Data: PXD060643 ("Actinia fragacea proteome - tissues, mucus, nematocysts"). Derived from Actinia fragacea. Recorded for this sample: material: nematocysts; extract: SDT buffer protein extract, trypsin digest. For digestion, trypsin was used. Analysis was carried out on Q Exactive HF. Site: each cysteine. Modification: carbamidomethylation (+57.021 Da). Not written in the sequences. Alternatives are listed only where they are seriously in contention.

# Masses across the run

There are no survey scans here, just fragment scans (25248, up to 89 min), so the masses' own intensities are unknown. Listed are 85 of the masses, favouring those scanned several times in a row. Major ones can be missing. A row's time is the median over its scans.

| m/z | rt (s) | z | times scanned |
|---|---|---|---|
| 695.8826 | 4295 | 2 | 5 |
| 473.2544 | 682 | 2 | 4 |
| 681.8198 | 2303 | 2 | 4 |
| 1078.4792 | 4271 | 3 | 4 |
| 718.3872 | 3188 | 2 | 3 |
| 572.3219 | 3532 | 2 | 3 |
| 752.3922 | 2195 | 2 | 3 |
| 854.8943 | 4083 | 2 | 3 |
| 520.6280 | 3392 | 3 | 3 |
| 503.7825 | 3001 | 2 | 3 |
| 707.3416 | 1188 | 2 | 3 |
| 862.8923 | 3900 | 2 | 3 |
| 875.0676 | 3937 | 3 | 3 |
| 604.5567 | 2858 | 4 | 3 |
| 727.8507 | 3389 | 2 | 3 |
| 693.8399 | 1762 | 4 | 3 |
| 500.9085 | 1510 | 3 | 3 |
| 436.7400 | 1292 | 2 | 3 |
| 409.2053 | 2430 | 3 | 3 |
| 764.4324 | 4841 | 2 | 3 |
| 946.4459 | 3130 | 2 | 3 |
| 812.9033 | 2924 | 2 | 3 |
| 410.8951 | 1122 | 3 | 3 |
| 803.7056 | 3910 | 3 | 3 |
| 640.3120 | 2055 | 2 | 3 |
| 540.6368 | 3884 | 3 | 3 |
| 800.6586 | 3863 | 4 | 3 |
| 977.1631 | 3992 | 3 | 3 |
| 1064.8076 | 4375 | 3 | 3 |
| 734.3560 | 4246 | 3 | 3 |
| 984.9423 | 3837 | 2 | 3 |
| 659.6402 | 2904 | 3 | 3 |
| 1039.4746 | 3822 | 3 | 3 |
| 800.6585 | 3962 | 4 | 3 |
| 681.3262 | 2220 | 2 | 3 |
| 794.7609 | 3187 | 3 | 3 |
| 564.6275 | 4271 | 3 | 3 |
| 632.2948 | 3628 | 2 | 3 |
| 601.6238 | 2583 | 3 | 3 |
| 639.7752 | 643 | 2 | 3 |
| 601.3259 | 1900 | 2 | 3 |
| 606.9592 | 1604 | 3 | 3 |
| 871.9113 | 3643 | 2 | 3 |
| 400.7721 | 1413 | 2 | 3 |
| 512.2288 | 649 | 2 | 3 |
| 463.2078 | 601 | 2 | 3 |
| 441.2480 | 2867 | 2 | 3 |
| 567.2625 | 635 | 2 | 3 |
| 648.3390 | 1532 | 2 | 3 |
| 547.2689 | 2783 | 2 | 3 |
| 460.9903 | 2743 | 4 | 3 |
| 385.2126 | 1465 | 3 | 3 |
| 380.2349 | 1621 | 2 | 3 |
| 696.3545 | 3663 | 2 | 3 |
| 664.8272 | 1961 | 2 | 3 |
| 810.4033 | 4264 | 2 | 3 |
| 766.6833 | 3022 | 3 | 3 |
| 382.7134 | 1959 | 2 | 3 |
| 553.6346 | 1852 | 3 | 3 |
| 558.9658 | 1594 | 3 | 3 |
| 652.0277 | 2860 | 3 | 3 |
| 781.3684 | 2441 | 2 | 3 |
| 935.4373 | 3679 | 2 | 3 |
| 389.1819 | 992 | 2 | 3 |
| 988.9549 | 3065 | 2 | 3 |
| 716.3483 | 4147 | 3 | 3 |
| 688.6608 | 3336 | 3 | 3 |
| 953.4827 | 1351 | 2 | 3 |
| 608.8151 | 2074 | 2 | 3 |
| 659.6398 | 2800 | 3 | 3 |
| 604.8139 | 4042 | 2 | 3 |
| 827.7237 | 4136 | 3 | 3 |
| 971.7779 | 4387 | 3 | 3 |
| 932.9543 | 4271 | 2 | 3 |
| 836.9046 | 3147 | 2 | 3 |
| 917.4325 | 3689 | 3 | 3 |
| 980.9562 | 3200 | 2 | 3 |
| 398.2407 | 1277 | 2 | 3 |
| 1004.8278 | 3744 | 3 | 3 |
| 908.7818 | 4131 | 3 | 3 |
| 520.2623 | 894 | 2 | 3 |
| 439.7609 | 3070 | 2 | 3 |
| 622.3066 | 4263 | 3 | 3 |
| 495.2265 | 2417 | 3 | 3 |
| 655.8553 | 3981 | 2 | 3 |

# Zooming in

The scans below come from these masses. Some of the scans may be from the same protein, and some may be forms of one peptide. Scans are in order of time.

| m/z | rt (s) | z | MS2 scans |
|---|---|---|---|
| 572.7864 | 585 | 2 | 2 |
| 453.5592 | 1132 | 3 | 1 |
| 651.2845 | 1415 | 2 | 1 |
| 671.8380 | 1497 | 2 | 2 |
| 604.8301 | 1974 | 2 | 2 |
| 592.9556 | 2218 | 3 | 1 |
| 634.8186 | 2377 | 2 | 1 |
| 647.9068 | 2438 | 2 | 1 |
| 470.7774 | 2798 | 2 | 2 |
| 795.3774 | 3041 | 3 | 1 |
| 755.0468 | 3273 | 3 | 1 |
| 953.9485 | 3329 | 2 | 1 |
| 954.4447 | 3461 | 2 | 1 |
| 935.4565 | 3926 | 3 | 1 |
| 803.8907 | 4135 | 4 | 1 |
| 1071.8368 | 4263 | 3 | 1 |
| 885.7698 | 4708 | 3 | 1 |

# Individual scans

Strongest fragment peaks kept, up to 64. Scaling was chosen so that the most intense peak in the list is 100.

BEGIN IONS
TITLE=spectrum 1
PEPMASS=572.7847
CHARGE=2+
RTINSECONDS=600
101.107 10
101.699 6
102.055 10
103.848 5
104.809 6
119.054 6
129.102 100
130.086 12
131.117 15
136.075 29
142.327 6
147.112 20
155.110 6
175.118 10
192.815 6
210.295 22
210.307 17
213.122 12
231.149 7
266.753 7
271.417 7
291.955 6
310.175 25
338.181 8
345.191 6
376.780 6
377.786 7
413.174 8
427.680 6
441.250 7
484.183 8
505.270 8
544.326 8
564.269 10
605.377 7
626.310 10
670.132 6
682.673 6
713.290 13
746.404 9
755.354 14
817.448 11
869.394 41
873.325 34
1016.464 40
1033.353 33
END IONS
Identified fragments: 147.112 y1, 310.175 y2, 626.310 y5, 755.354 y6, 869.394 y7, 1016.464 y8, 129.102 y1-H2O, 130.086 y1-NH3, 101.107 a1, 564.269 parent-NH3++, 102.055 imm E, 136.075 imm Y
Top candidate: KFNETSQYK, probability 99%

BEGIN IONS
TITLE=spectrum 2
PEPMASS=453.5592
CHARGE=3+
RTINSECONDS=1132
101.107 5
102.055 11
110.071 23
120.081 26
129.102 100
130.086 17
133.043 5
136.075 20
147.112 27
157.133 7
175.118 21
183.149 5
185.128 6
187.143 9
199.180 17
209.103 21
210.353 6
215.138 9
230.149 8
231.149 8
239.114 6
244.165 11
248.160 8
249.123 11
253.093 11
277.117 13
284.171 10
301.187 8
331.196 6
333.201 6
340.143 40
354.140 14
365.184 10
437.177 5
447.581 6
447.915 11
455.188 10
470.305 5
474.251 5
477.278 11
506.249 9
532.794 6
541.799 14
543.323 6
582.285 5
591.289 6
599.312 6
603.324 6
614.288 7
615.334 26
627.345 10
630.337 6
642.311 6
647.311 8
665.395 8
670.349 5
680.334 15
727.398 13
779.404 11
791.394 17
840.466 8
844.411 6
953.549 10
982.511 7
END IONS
Identified fragments: 147.112 y1, 365.184 y3, 791.394 y7, 215.138 b2, 129.102 y1-H2O, 130.086 y1-NH3, 230.149 y2-CH4SO, 277.117 y2-NH3, 301.187 y3-CH4SO, 727.398 y7-CH4SO, 506.249 y9-H2O++, 614.288 y11-H2O++, 647.311 b6-H2O, 187.143 a2, 101.107 imm K, 102.055 imm E, 110.071 imm H
Top candidate: ITDHTPSELAM[+15.9949]K, probability 90%

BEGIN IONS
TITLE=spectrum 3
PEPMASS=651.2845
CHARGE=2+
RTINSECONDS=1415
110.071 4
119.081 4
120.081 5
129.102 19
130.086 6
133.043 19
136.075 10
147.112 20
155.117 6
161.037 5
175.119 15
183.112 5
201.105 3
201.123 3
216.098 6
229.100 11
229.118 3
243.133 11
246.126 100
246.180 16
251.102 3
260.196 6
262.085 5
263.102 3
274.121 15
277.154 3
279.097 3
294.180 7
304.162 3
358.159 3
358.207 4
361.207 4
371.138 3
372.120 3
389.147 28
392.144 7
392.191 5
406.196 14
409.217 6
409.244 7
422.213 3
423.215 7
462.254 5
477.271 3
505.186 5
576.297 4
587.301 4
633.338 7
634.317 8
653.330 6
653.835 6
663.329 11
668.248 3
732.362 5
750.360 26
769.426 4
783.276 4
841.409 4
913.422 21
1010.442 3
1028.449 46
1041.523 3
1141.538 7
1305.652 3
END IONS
Identified fragments: 147.112 y1, 246.180 y2, 361.207 y3, 462.254 y4, 576.297 y5, 663.329 y6, 750.360 y7, 913.422 y8, 1028.449 y9, 1141.538 y10, 274.121 b2, 389.147 b3, 129.102 y1-H2O, 130.086 y1-NH3, 1010.442 y9-H2O, 371.138 b3-H2O, 133.043 a1, 246.126 a2, 201.123 int LD-CO, 216.098 int NT, 229.118 int LD, 251.102 int YS, 279.097 int DY, 136.075 imm Y
Top candidate: CLDYSSNTDVK, probability 99%

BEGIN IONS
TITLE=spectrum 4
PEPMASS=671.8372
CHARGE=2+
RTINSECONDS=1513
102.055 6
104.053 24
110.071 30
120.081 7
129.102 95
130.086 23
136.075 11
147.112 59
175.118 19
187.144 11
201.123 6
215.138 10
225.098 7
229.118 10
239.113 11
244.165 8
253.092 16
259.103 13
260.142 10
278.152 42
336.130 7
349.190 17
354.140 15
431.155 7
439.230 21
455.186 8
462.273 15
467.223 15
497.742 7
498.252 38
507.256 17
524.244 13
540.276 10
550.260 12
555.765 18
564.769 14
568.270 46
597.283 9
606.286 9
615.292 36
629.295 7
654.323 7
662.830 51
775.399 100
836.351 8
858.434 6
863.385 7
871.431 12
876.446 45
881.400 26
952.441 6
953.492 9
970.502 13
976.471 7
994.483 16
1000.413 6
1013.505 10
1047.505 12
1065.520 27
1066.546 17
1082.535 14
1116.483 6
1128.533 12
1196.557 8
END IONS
Against scan 2, this peptide measures about 16.00 Da lighter. Recurring here: that scan's b2 and y1. Moved by the same mass: scan 2's y3 to 349.190, y7 to 775.399.
Identified fragments: 147.112 y1, 278.152 y2, 349.190 y3, 462.273 y4, 775.399 y7, 876.446 y8, 1013.505 y9, 507.256 y9++, 1128.533 y10, 564.769 y10++, 615.292 y11++, 215.138 b2, 467.223 b4, 568.270 b5, 881.400 b8, 994.483 b9, 497.742 b9++, 1065.520 b10, 1196.557 b11, 129.102 y1-H2O, 130.086 y1-NH3, 260.142 y2-H2O, 858.434 y8-H2O, 498.252 y9-H2O++, 555.765 y10-H2O++, 606.286 y11-H2O++, 550.260 b5-H2O, 863.385 b8-H2O, 976.471 b9-H2O, 1047.505 b10-H2O, 187.144 a2, 439.230 a4, 540.276 a5, 662.830 parent-H2O++, 225.098 int DH-CO, 239.113 int HT, 253.092 int DH, 336.130 int TDH-H2O, 354.140 int TDH, 455.186 int TDHT, 629.295 int PSELAM, 102.055 imm E, 104.053 imm M, 110.071 imm H
Top candidate: ITDHTPSELAMK, probability 99%

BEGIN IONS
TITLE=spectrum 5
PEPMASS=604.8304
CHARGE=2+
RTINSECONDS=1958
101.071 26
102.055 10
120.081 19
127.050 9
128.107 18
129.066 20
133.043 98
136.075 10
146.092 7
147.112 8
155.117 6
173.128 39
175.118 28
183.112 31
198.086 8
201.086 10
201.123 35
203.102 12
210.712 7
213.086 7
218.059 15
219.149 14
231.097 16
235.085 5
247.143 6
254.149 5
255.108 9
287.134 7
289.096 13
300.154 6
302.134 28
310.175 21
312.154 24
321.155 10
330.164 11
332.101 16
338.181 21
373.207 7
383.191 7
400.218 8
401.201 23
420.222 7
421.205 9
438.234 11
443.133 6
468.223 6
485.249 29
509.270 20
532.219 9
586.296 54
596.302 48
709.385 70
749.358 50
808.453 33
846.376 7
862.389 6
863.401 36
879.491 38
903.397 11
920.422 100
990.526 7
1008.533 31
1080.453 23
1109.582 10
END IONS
Identified fragments: 147.112 y1, 310.175 y2, 438.234 y3, 509.270 y4, 596.302 y5, 709.385 y6, 808.453 y7, 879.491 y8, 1008.533 y9, 1109.582 y10, 201.123 b2, 330.164 b3, 401.201 b4, 420.222 y3-H2O, 421.205 y3-NH3, 990.526 y9-H2O, 183.112 b2-H2O, 312.154 b3-H2O, 383.191 b4-H2O, 173.128 a2, 373.207 a4, 287.134 int SAQ, 300.154 int EAV, 302.134 int TEA, 400.218 int LSAQ, 101.071 imm Q, 102.055 imm E, 136.075 imm Y
Top candidate: VTEAVLSAQYK, probability 99%

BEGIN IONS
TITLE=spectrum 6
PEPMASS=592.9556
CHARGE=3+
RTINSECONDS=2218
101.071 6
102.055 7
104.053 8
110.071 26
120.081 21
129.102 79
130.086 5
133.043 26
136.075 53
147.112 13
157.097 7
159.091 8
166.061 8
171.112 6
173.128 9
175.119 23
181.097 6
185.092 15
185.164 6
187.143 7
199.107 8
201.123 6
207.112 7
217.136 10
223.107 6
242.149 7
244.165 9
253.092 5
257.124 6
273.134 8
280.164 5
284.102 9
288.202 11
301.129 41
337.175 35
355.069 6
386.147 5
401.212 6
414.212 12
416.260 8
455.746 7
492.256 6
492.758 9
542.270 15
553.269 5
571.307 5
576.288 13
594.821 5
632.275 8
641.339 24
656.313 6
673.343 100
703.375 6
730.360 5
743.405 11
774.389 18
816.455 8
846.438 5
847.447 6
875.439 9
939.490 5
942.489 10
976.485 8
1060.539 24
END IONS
Identified fragments: 175.119 y1, 288.202 y2, 416.260 y3, 576.288 y4, 673.343 y5, 337.175 y5++, 774.389 y6, 875.439 y7, 976.485 y8, 301.129 b2, 414.212 b3, 542.270 b4, 641.339 b5, 656.313 y5-NH3, 730.360 y12-NH3++, 273.134 a2, 171.112 int TP-CO, 181.097 int TP-H2O, 199.107 int TP, 242.149 int IQ, 386.147 int PCQ, 101.071 imm Q, 110.071 imm H, 133.043 imm C(cam), 136.075 imm Y
Top candidate: YHIQVCTTTPCQLR, probability 99%

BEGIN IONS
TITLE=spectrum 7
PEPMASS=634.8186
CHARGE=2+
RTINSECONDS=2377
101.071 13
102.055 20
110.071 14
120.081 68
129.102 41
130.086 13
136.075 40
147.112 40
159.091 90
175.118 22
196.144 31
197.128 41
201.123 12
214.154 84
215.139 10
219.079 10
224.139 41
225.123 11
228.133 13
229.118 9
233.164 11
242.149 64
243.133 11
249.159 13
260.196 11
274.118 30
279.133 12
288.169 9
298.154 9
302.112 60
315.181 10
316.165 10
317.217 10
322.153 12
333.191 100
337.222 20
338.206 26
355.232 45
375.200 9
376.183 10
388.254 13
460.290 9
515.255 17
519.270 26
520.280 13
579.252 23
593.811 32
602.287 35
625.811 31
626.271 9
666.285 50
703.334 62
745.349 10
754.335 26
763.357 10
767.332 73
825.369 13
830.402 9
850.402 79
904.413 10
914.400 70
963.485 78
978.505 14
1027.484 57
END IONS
Identified fragments: 175.118 y1, 322.153 y2, 579.252 y5, 666.285 y6, 767.332 y7, 914.400 y8, 1027.484 y9, 242.149 b2, 355.232 b3, 515.255 y5-CH4SO, 602.287 y6-CH4SO, 703.334 y7-CH4SO, 850.402 y8-CH4SO, 963.485 y9-CH4SO, 224.139 b2-H2O, 225.123 b2-NH3, 337.222 b3-H2O, 338.206 b3-NH3, 101.071 a1, 214.154 a2, 625.811 parent-H2O++, 102.055 imm E, 120.081 imm F
Top candidate: QLLFTSGAEM[+15.9949]R, probability 99%

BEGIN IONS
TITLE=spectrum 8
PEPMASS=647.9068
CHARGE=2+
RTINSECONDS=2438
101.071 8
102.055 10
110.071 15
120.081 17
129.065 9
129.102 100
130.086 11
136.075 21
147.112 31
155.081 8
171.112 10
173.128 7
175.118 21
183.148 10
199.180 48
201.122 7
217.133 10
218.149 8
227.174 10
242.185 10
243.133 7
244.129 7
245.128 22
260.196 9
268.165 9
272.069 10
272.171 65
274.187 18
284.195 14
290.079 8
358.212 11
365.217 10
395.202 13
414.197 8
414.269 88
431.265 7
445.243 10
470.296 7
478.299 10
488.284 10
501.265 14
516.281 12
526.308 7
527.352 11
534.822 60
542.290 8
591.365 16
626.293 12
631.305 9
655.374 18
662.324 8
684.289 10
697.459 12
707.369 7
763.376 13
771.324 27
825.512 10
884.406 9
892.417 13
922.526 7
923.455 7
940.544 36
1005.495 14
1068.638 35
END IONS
Identified fragments: 147.112 y1, 260.196 y2, 414.269 y4, 527.352 y5, 697.459 y7, 825.512 y8, 940.544 y9, 1068.638 y10, 534.822 y10++, 591.365 y11++, 227.174 b2, 470.296 b4, 655.374 b6, 129.102 y1-H2O, 130.086 y1-NH3, 242.185 y2-H2O, 922.526 y9-H2O, 526.308 y10-NH3++, 199.180 a2, 268.165 int IPG, 284.195 int GII, 414.197 int DQGI, 101.071 imm Q
Top candidate: IIKDQGIIPGIK, probability 99%
Probably co-isolated: QWISEKDTALSSSDYGR/3 at m/z 648.31, with 175.118 y1, 395.202 y3, 684.289 y6, 771.324 y7, 884.406 y8

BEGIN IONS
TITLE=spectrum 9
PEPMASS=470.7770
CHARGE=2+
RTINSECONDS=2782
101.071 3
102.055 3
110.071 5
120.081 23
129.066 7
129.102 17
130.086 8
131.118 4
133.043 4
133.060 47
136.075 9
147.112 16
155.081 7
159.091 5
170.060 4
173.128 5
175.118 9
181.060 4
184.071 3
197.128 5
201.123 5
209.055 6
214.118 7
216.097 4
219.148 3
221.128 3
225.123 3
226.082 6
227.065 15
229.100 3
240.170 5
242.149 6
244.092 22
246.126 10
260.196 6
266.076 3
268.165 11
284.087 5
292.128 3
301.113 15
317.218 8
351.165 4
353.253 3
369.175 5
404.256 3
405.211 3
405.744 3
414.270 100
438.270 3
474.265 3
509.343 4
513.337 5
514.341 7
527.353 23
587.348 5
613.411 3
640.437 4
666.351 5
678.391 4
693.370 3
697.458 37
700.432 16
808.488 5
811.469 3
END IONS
Compared with scan 8, the neutral mass is about 354.26 Da lighter. Shared peaks include scan 8's y1, y2, y4, y5 and y7. Moved by the same mass: scan 8's b6 to 301.113 (b3 here).
Identified fragments: 147.112 y1, 260.196 y2, 317.218 y3, 414.270 y4, 527.353 y5, 640.437 y6, 697.458 y7, 244.092 b2, 301.113 b3, 129.102 y1-H2O, 130.086 y1-NH3, 808.488 y8-NH3, 226.082 b2-H2O, 227.065 b2-NH3, 284.087 b3-NH3, 216.097 a2, 155.081 int PG, 268.165 int IPG, 101.071 imm Q
Top candidate: DQGIIPGIK, probability 99%

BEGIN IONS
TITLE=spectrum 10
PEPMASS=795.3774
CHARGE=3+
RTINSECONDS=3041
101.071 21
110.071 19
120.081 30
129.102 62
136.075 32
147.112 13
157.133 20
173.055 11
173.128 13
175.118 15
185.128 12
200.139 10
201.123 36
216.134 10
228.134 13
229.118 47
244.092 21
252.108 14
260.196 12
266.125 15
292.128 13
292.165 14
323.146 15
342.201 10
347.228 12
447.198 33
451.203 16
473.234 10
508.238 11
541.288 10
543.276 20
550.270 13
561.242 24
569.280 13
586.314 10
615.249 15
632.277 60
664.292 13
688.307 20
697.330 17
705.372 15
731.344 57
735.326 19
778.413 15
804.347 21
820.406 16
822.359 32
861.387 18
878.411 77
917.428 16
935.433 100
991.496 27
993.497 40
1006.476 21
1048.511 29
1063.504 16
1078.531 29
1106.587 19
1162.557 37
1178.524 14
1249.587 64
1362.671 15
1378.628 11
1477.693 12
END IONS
Identified fragments: 447.198 y3, 561.242 y4, 632.277 y5, 731.344 y6, 878.411 y7, 991.496 y8, 1078.531 y9, 1378.628 y12, 664.292 b6, 735.326 b7, 822.359 b8, 935.433 b9, 1006.476 b10, 1063.504 b11, 1178.524 b12, 292.128 y2-H2O, 615.249 y5-NH3, 861.387 y7-NH3, 804.347 b8-H2O, 917.428 b9-H2O, 688.307 b14-H2O++, 157.133 int LA-CO, 173.055 int GD, 173.128 int SL-CO, 185.128 int LA, 201.123 int SL, 244.092 int DQ, 252.108 int NH, 266.125 int HQ, 292.165 int YK, 323.146 int ANH, 451.203 int ANHQ, 101.071 imm Q, 110.071 imm H, 120.081 imm F, 136.075 imm Y
Top candidate: GEYKGEASLAGDQSLFVANHQY, probability 99%

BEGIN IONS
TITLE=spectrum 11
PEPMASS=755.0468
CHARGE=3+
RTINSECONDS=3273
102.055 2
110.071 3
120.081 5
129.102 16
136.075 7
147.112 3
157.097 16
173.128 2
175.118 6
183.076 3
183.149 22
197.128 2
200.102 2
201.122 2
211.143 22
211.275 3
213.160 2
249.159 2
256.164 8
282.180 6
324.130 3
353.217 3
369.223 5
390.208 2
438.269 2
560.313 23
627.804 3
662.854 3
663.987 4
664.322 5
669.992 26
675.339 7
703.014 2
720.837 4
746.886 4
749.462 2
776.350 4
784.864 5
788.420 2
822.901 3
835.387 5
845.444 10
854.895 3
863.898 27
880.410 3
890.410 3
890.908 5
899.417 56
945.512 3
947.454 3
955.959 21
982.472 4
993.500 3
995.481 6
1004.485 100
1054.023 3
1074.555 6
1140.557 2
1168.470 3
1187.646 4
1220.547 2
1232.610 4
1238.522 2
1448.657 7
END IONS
Identified fragments: 175.118 y1, 390.208 y3, 560.313 y5, 675.339 y6, 788.420 y7, 845.444 y8, 1074.555 y10, 1232.610 y12, 720.837 y14++, 784.864 y15++, 835.387 y16++, 863.898 y17++, 899.417 y18++, 955.959 y19++, 1004.485 y20++, 669.992 y20+++, 1054.023 y21++, 703.014 y21+++, 157.097 b2, 256.164 b3, 353.217 b4, 776.350 y15-NH3++, 854.895 y17-H2O++, 890.410 y18-H2O++, 890.908 y18-NH3++, 947.454 y19-NH3++, 995.481 y20-H2O++, 129.102 a2, 173.128 int LS-CO, 183.149 int PL-CO, 197.128 int VP, 201.122 int LS, 211.143 int PL, 282.180 int PLA
Top candidate: GVVPLAGTQGEGTTQGLDGLSQR plus a sodium ion in place of a proton (+21.982 Da), site not determined, probability 90%

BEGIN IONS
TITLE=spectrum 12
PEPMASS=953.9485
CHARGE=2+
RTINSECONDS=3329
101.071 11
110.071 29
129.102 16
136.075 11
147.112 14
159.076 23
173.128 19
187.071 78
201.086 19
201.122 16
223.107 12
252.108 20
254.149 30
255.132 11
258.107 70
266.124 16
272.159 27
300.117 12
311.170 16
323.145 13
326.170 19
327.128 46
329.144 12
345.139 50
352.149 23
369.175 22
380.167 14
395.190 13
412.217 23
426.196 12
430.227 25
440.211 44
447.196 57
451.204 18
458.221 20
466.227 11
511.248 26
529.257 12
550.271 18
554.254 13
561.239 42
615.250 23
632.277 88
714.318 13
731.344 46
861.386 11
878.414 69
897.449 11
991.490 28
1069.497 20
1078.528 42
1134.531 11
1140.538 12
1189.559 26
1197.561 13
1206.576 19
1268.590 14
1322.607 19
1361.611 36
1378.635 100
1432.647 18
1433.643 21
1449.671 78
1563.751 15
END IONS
Against scan 10, the neutral mass is about 477.23 Da lighter. Shared peaks include that scan's y3, y4, y5, y6, y7, y8, y9 and y12. Shifted by that mass: that scan's b8 to 345.139 (b4 here), b10 to 529.257 (b6 here).
Identified fragments: 447.196 y3, 561.239 y4, 632.277 y5, 731.344 y6, 878.414 y7, 991.490 y8, 1078.528 y9, 1206.576 y10, 1378.635 y12, 1449.671 y13, 187.071 b2, 258.107 b3, 345.139 b4, 458.221 b5, 529.257 b6, 615.250 y5-NH3, 714.318 y6-NH3, 861.386 y7-NH3, 1189.559 y10-NH3, 1361.611 y12-NH3, 1432.647 y13-NH3, 327.128 b4-H2O, 440.211 b5-H2O, 511.248 b6-H2O, 159.076 a2, 430.227 a5, 173.128 int SL-CO, 201.086 int EA, 201.122 int SL, 252.108 int NH, 254.149 int ASL-H2O, 266.124 int HQ, 272.159 int ASL, 323.145 int ANH, 380.167 int NHQ, 451.204 int ANHQ, 101.071 imm Q, 110.071 imm H, 136.075 imm Y, 1433.643 y13-NH3 M+1
Top candidate: GEASLAGDQSLFVANHQY, probability 99%

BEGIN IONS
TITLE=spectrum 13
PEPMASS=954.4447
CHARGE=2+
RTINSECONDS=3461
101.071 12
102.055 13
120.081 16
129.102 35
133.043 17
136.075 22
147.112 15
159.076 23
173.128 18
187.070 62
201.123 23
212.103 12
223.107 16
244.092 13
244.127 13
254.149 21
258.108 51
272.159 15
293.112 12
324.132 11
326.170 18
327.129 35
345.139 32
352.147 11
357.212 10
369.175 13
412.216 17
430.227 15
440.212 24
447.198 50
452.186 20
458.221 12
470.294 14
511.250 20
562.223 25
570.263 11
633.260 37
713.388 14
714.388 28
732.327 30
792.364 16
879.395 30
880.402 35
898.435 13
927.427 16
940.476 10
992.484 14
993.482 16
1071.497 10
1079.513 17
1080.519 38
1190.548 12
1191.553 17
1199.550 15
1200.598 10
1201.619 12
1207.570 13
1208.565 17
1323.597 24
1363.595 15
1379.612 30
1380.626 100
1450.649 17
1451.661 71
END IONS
Against scan 12, this peptide measures about 0.99 Da heavier. Shared peaks include that scan's b2, b3, b4, b5 and y3. Shifted by that mass: that scan's y4 to 562.223, y5 to 633.260, y6 to 732.327, y7 to 879.395, y8 to 992.484.
Identified fragments: 447.198 y3, 562.223 y4, 633.260 y5, 732.327 y6, 879.395 y7, 992.484 y8, 1079.513 y9, 1207.570 y10, 1379.612 y12, 1450.649 y13, 187.070 b2, 258.108 b3, 345.139 b4, 458.221 b5, 293.112 y2-NH3, 1190.548 y10-NH3, 327.129 b4-H2O, 440.212 b5-H2O, 511.250 b6-H2O, 159.076 a2, 430.227 a5, 173.128 int SL-CO, 201.123 int SL, 244.092 int DQ, 254.149 int ASL-H2O, 272.159 int ASL, 452.186 int AN[+0.9840]HQ, 101.071 imm Q, 102.055 imm E, 120.081 imm F, 136.075 imm Y, 993.482 y8 M+1, 1191.553 y10-NH3 M+1, 1208.565 y10 M+1
Top candidate: GEASLAGDQSLFVAN[+0.9840]HQY, probability 98%

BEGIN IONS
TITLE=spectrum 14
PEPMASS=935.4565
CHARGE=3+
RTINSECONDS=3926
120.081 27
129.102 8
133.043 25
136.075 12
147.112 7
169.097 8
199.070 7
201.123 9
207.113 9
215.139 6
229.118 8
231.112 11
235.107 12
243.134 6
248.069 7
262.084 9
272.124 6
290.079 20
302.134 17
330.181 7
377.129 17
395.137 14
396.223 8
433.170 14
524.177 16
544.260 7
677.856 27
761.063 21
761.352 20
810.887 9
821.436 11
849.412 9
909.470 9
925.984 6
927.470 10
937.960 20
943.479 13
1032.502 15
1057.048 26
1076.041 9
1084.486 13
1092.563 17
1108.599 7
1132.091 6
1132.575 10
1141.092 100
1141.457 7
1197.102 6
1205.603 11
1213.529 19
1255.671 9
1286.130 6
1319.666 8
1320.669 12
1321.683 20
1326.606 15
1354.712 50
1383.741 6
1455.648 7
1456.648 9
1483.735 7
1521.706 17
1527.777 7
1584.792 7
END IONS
Identified fragments: 1032.502 y10, 1354.712 y13, 677.856 y13++, 1483.735 y14, 1584.792 y15, 943.479 y18++, 1057.048 y21++, 1092.563 y22++, 1141.092 y23++, 1205.603 y24++, 235.107 b2, 395.137 b3, 524.177 b4, 229.118 y2-H2O, 1132.091 y23-H2O++, 1132.575 y23-NH3++, 1197.102 y24-NH3++, 377.129 b3-H2O, 207.113 a2, 169.097 int PA, 201.123 int SL, 215.139 int LT, 248.069 int SC, 262.084 int CE-CO, 290.079 int CE, 396.223 int PAGGL, 120.081 imm F, 133.043 imm C(cam)
Top candidate: FSCEPAGGLTSLTEPPKGPGFGVRDDL, probability 90%

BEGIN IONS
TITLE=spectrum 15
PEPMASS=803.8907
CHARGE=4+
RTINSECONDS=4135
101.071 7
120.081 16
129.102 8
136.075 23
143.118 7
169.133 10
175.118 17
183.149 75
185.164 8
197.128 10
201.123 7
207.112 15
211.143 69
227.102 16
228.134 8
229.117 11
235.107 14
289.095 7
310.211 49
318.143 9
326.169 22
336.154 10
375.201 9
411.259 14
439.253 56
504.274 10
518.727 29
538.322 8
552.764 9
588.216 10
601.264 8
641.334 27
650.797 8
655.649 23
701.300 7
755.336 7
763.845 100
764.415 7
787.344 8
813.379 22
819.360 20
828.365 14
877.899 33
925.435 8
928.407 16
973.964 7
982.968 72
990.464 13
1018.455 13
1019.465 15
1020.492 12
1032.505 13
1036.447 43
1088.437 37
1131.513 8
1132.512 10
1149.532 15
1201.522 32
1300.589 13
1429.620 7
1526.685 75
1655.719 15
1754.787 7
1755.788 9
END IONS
Identified fragments: 175.118 y1, 504.274 y4, 641.334 y5, 813.379 y7, 928.407 y8, 1088.437 y9, 1201.522 y10, 601.264 y10++, 1300.589 y11, 650.797 y11++, 1429.620 y12, 1526.685 y13, 763.845 y13++, 1655.719 y14, 828.365 y14++, 1754.787 y15, 877.899 y15++, 982.968 y17++, 655.649 y17+++, 1032.505 y18++, 235.107 b2, 336.154 b3, 1036.447 b9, 1149.532 b10, 755.336 y13-NH3++, 819.360 y14-H2O++, 925.435 y16-H2O++, 973.964 y17-H2O++, 318.143 b3-H2O, 1131.513 b10-H2O, 1132.512 b10-NH3, 207.112 a2, 169.133 int VP-CO, 183.149 int PI-CO, 197.128 int VP, 201.123 int SL, 211.143 int PI, 227.102 int EP, 229.117 int VE, 289.095 int CQ, 310.211 int IVP, 326.169 int VEP, 439.253 int PIVE, 101.071 imm Q, 136.075 imm Y, 1755.788 y15 M+1
Top candidate: YATICQQNGIVPIVEPEVLCDGDHSLER, probability 99%

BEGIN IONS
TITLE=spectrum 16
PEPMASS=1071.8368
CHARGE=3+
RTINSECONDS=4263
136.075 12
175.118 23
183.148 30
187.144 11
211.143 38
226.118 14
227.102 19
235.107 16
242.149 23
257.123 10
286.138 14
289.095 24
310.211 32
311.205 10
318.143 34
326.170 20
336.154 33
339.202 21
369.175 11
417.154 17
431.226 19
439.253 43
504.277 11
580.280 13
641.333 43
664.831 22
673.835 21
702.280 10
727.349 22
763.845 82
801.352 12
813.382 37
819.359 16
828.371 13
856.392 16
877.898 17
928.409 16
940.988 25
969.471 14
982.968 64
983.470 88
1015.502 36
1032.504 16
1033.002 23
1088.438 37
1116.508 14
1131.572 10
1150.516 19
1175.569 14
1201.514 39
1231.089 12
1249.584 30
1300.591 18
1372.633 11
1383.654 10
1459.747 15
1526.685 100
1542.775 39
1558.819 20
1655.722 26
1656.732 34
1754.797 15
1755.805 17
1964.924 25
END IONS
Compared with scan 15, this peptide measures about 0.95 Da heavier. Shared peaks include that scan's y13, y13++, y14, y14++, y15, y15++, y17++ and y18++.
Identified fragments: 175.118 y1, 504.277 y4, 641.333 y5, 813.382 y7, 928.409 y8, 1088.438 y9, 1201.514 y10, 1300.591 y11, 1526.685 y13, 763.845 y13++, 1655.722 y14, 828.371 y14++, 1754.797 y15, 877.898 y15++, 1964.924 y17, 982.968 y17++, 1032.504 y18++, 235.107 b2, 336.154 b3, 1150.516 b10, 1249.584 b11, 819.359 y14-H2O++, 318.143 b3-H2O, 431.226 b4-H2O, 183.148 int PI-CO, 211.143 int PI, 227.102 int EP, 257.123 int QQ, 286.138 int N[+0.9840]GI, 289.095 int CQ, 310.211 int IVP, 326.170 int VEP, 417.154 int CQQ, 439.253 int PIVE, 136.075 imm Y, 983.470 y17++ M+1, 1033.002 y18++ M+1, 1656.732 y14 M+1, 1755.805 y15 M+1
Top candidate: YATICQQN[+0.9840]GIVPIVEPEVLCDGDHSLER, probability 80%; YATICQ[+0.9840]QNGIVPIVEPEVLCDGDHSLER, probability 10%; YATICQQ[+0.9840]NGIVPIVEPEVLCDGDHSLER, probability 5%

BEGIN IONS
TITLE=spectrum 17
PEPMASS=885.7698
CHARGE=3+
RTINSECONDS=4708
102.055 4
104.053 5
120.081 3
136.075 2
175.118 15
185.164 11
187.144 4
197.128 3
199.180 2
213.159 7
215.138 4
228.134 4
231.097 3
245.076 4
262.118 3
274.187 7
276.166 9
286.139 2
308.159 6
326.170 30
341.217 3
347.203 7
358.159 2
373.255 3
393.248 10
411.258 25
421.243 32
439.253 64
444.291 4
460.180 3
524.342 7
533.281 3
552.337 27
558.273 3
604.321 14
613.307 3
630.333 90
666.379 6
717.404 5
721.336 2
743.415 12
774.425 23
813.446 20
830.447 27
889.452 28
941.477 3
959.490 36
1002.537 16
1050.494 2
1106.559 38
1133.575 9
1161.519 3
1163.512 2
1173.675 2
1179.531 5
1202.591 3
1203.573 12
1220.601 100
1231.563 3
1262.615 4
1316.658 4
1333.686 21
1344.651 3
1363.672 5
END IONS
Identified fragments: 175.118 y1, 274.187 y2, 373.255 y3, 444.291 y4, 604.321 y5, 717.404 y6, 774.425 y7, 889.452 y8, 1002.537 y9, 1133.575 y10, 1262.615 y11, 1363.672 y12, 213.159 b2, 558.273 b5, 721.336 b6, 1050.494 b9, 1179.531 b10, 1161.519 b10-H2O, 185.164 a2, 286.139 int LDG, 358.159 int LDE, 102.055 imm E, 104.053 imm M, 136.075 imm Y
Top candidate: LVEDTYTLDEITEMLDGLCAVVR, probability 99%

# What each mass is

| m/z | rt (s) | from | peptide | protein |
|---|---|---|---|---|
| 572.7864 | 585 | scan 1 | KFNETSQYK | Leucine zipper transcription factor-like protein 1 (A0A6P8IBW7) |
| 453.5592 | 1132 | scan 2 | ITDHTPSELAM[+15.9949]K | Fructose-bisphosphate aldolase (A0A6P8H7K2) |
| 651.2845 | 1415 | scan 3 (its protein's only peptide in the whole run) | CLDYSSNTDVK | Uncharacterized protein LOC116289304 (A0A6P8H6N1) (rests on one peptide) |
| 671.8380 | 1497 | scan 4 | ITDHTPSELAMK | Fructose-bisphosphate aldolase (A0A6P8H7K2) |
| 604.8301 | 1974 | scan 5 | VTEAVLSAQYK | Fructose-bisphosphate aldolase (A0A6P8H7K2) |
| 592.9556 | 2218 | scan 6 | YHIQVCTTTPCQLR | NADH dehydrogenase [ubiquinone] flavoprotein 2, mitochondrial-like (A0A6P8HZ06) |
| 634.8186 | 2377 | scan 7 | QLLFTSGAEM[+15.9949]R | Fructose-bisphosphate aldolase (A0A6P8H7K2) |
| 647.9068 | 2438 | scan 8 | IIKDQGIIPGIK | Fructose-bisphosphate aldolase (A0A6P8H7K2) |
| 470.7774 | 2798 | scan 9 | DQGIIPGIK | Fructose-bisphosphate aldolase (A0A6P8H7K2) |
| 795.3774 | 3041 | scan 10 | GEYKGEASLAGDQSLFVANHQY | Fructose-bisphosphate aldolase (A0A6P8H7K2) |
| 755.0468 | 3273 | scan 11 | GVVPLAGTQGEGTTQGLDGLSQR with a sodium ion in place of a proton (+21.982 Da); the site is not settled | Fructose-bisphosphate aldolase (A0A6P8H7K2) |
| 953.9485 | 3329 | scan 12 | GEASLAGDQSLFVANHQY | Fructose-bisphosphate aldolase (A0A6P8H7K2) |
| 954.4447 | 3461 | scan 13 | GEASLAGDQSLFVAN[+0.9840]HQY | Fructose-bisphosphate aldolase (A0A6P8H7K2) |
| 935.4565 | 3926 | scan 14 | FSCEPAGGLTSLTEPPKGPGFGVRDDL | NADH dehydrogenase [ubiquinone] flavoprotein 2, mitochondrial-like (A0A6P8HZ06) |
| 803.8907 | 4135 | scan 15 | YATICQQNGIVPIVEPEVLCDGDHSLER | Fructose-bisphosphate aldolase (A0A6P8H7K2) |
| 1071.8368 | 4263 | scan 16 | YATICQQN[+0.9840]GIVPIVEPEVLCDGDHSLER (site uncertain) | Fructose-bisphosphate aldolase (A0A6P8H7K2) |
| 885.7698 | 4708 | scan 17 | LVEDTYTLDEITEMLDGLCAVVR | Leucine zipper transcription factor-like protein 1 (A0A6P8IBW7) |

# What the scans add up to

- Scans 1 and 17: 2 peptides of Leucine zipper transcription factor-like protein 1 (LOC116298142, A0A6P8IBW7, Actinia tenebrosa). These scans cover residues 43-65 and 268-276 of its 303 residues.
- Scans 2, 4, 5, 7, 8, 9, 10, 11, 12, 13, 15 and 16: 9 peptides of Fructose-bisphosphate aldolase (LOC116288771, A0A6P8H7K2, Actinia tenebrosa). These scans cover residues 58-68, 94-105, 109-131, 151-162, 171-198, 202-212 and 338-359 of its 359 residues.
- Scans 6 and 14: 2 peptides of NADH dehydrogenase [ubiquinone] flavoprotein 2, mitochondrial-like (LOC116296620, A0A6P8HZ06, Actinia tenebrosa). These scans cover residues 140-153 and 233-259 of its 259 residues.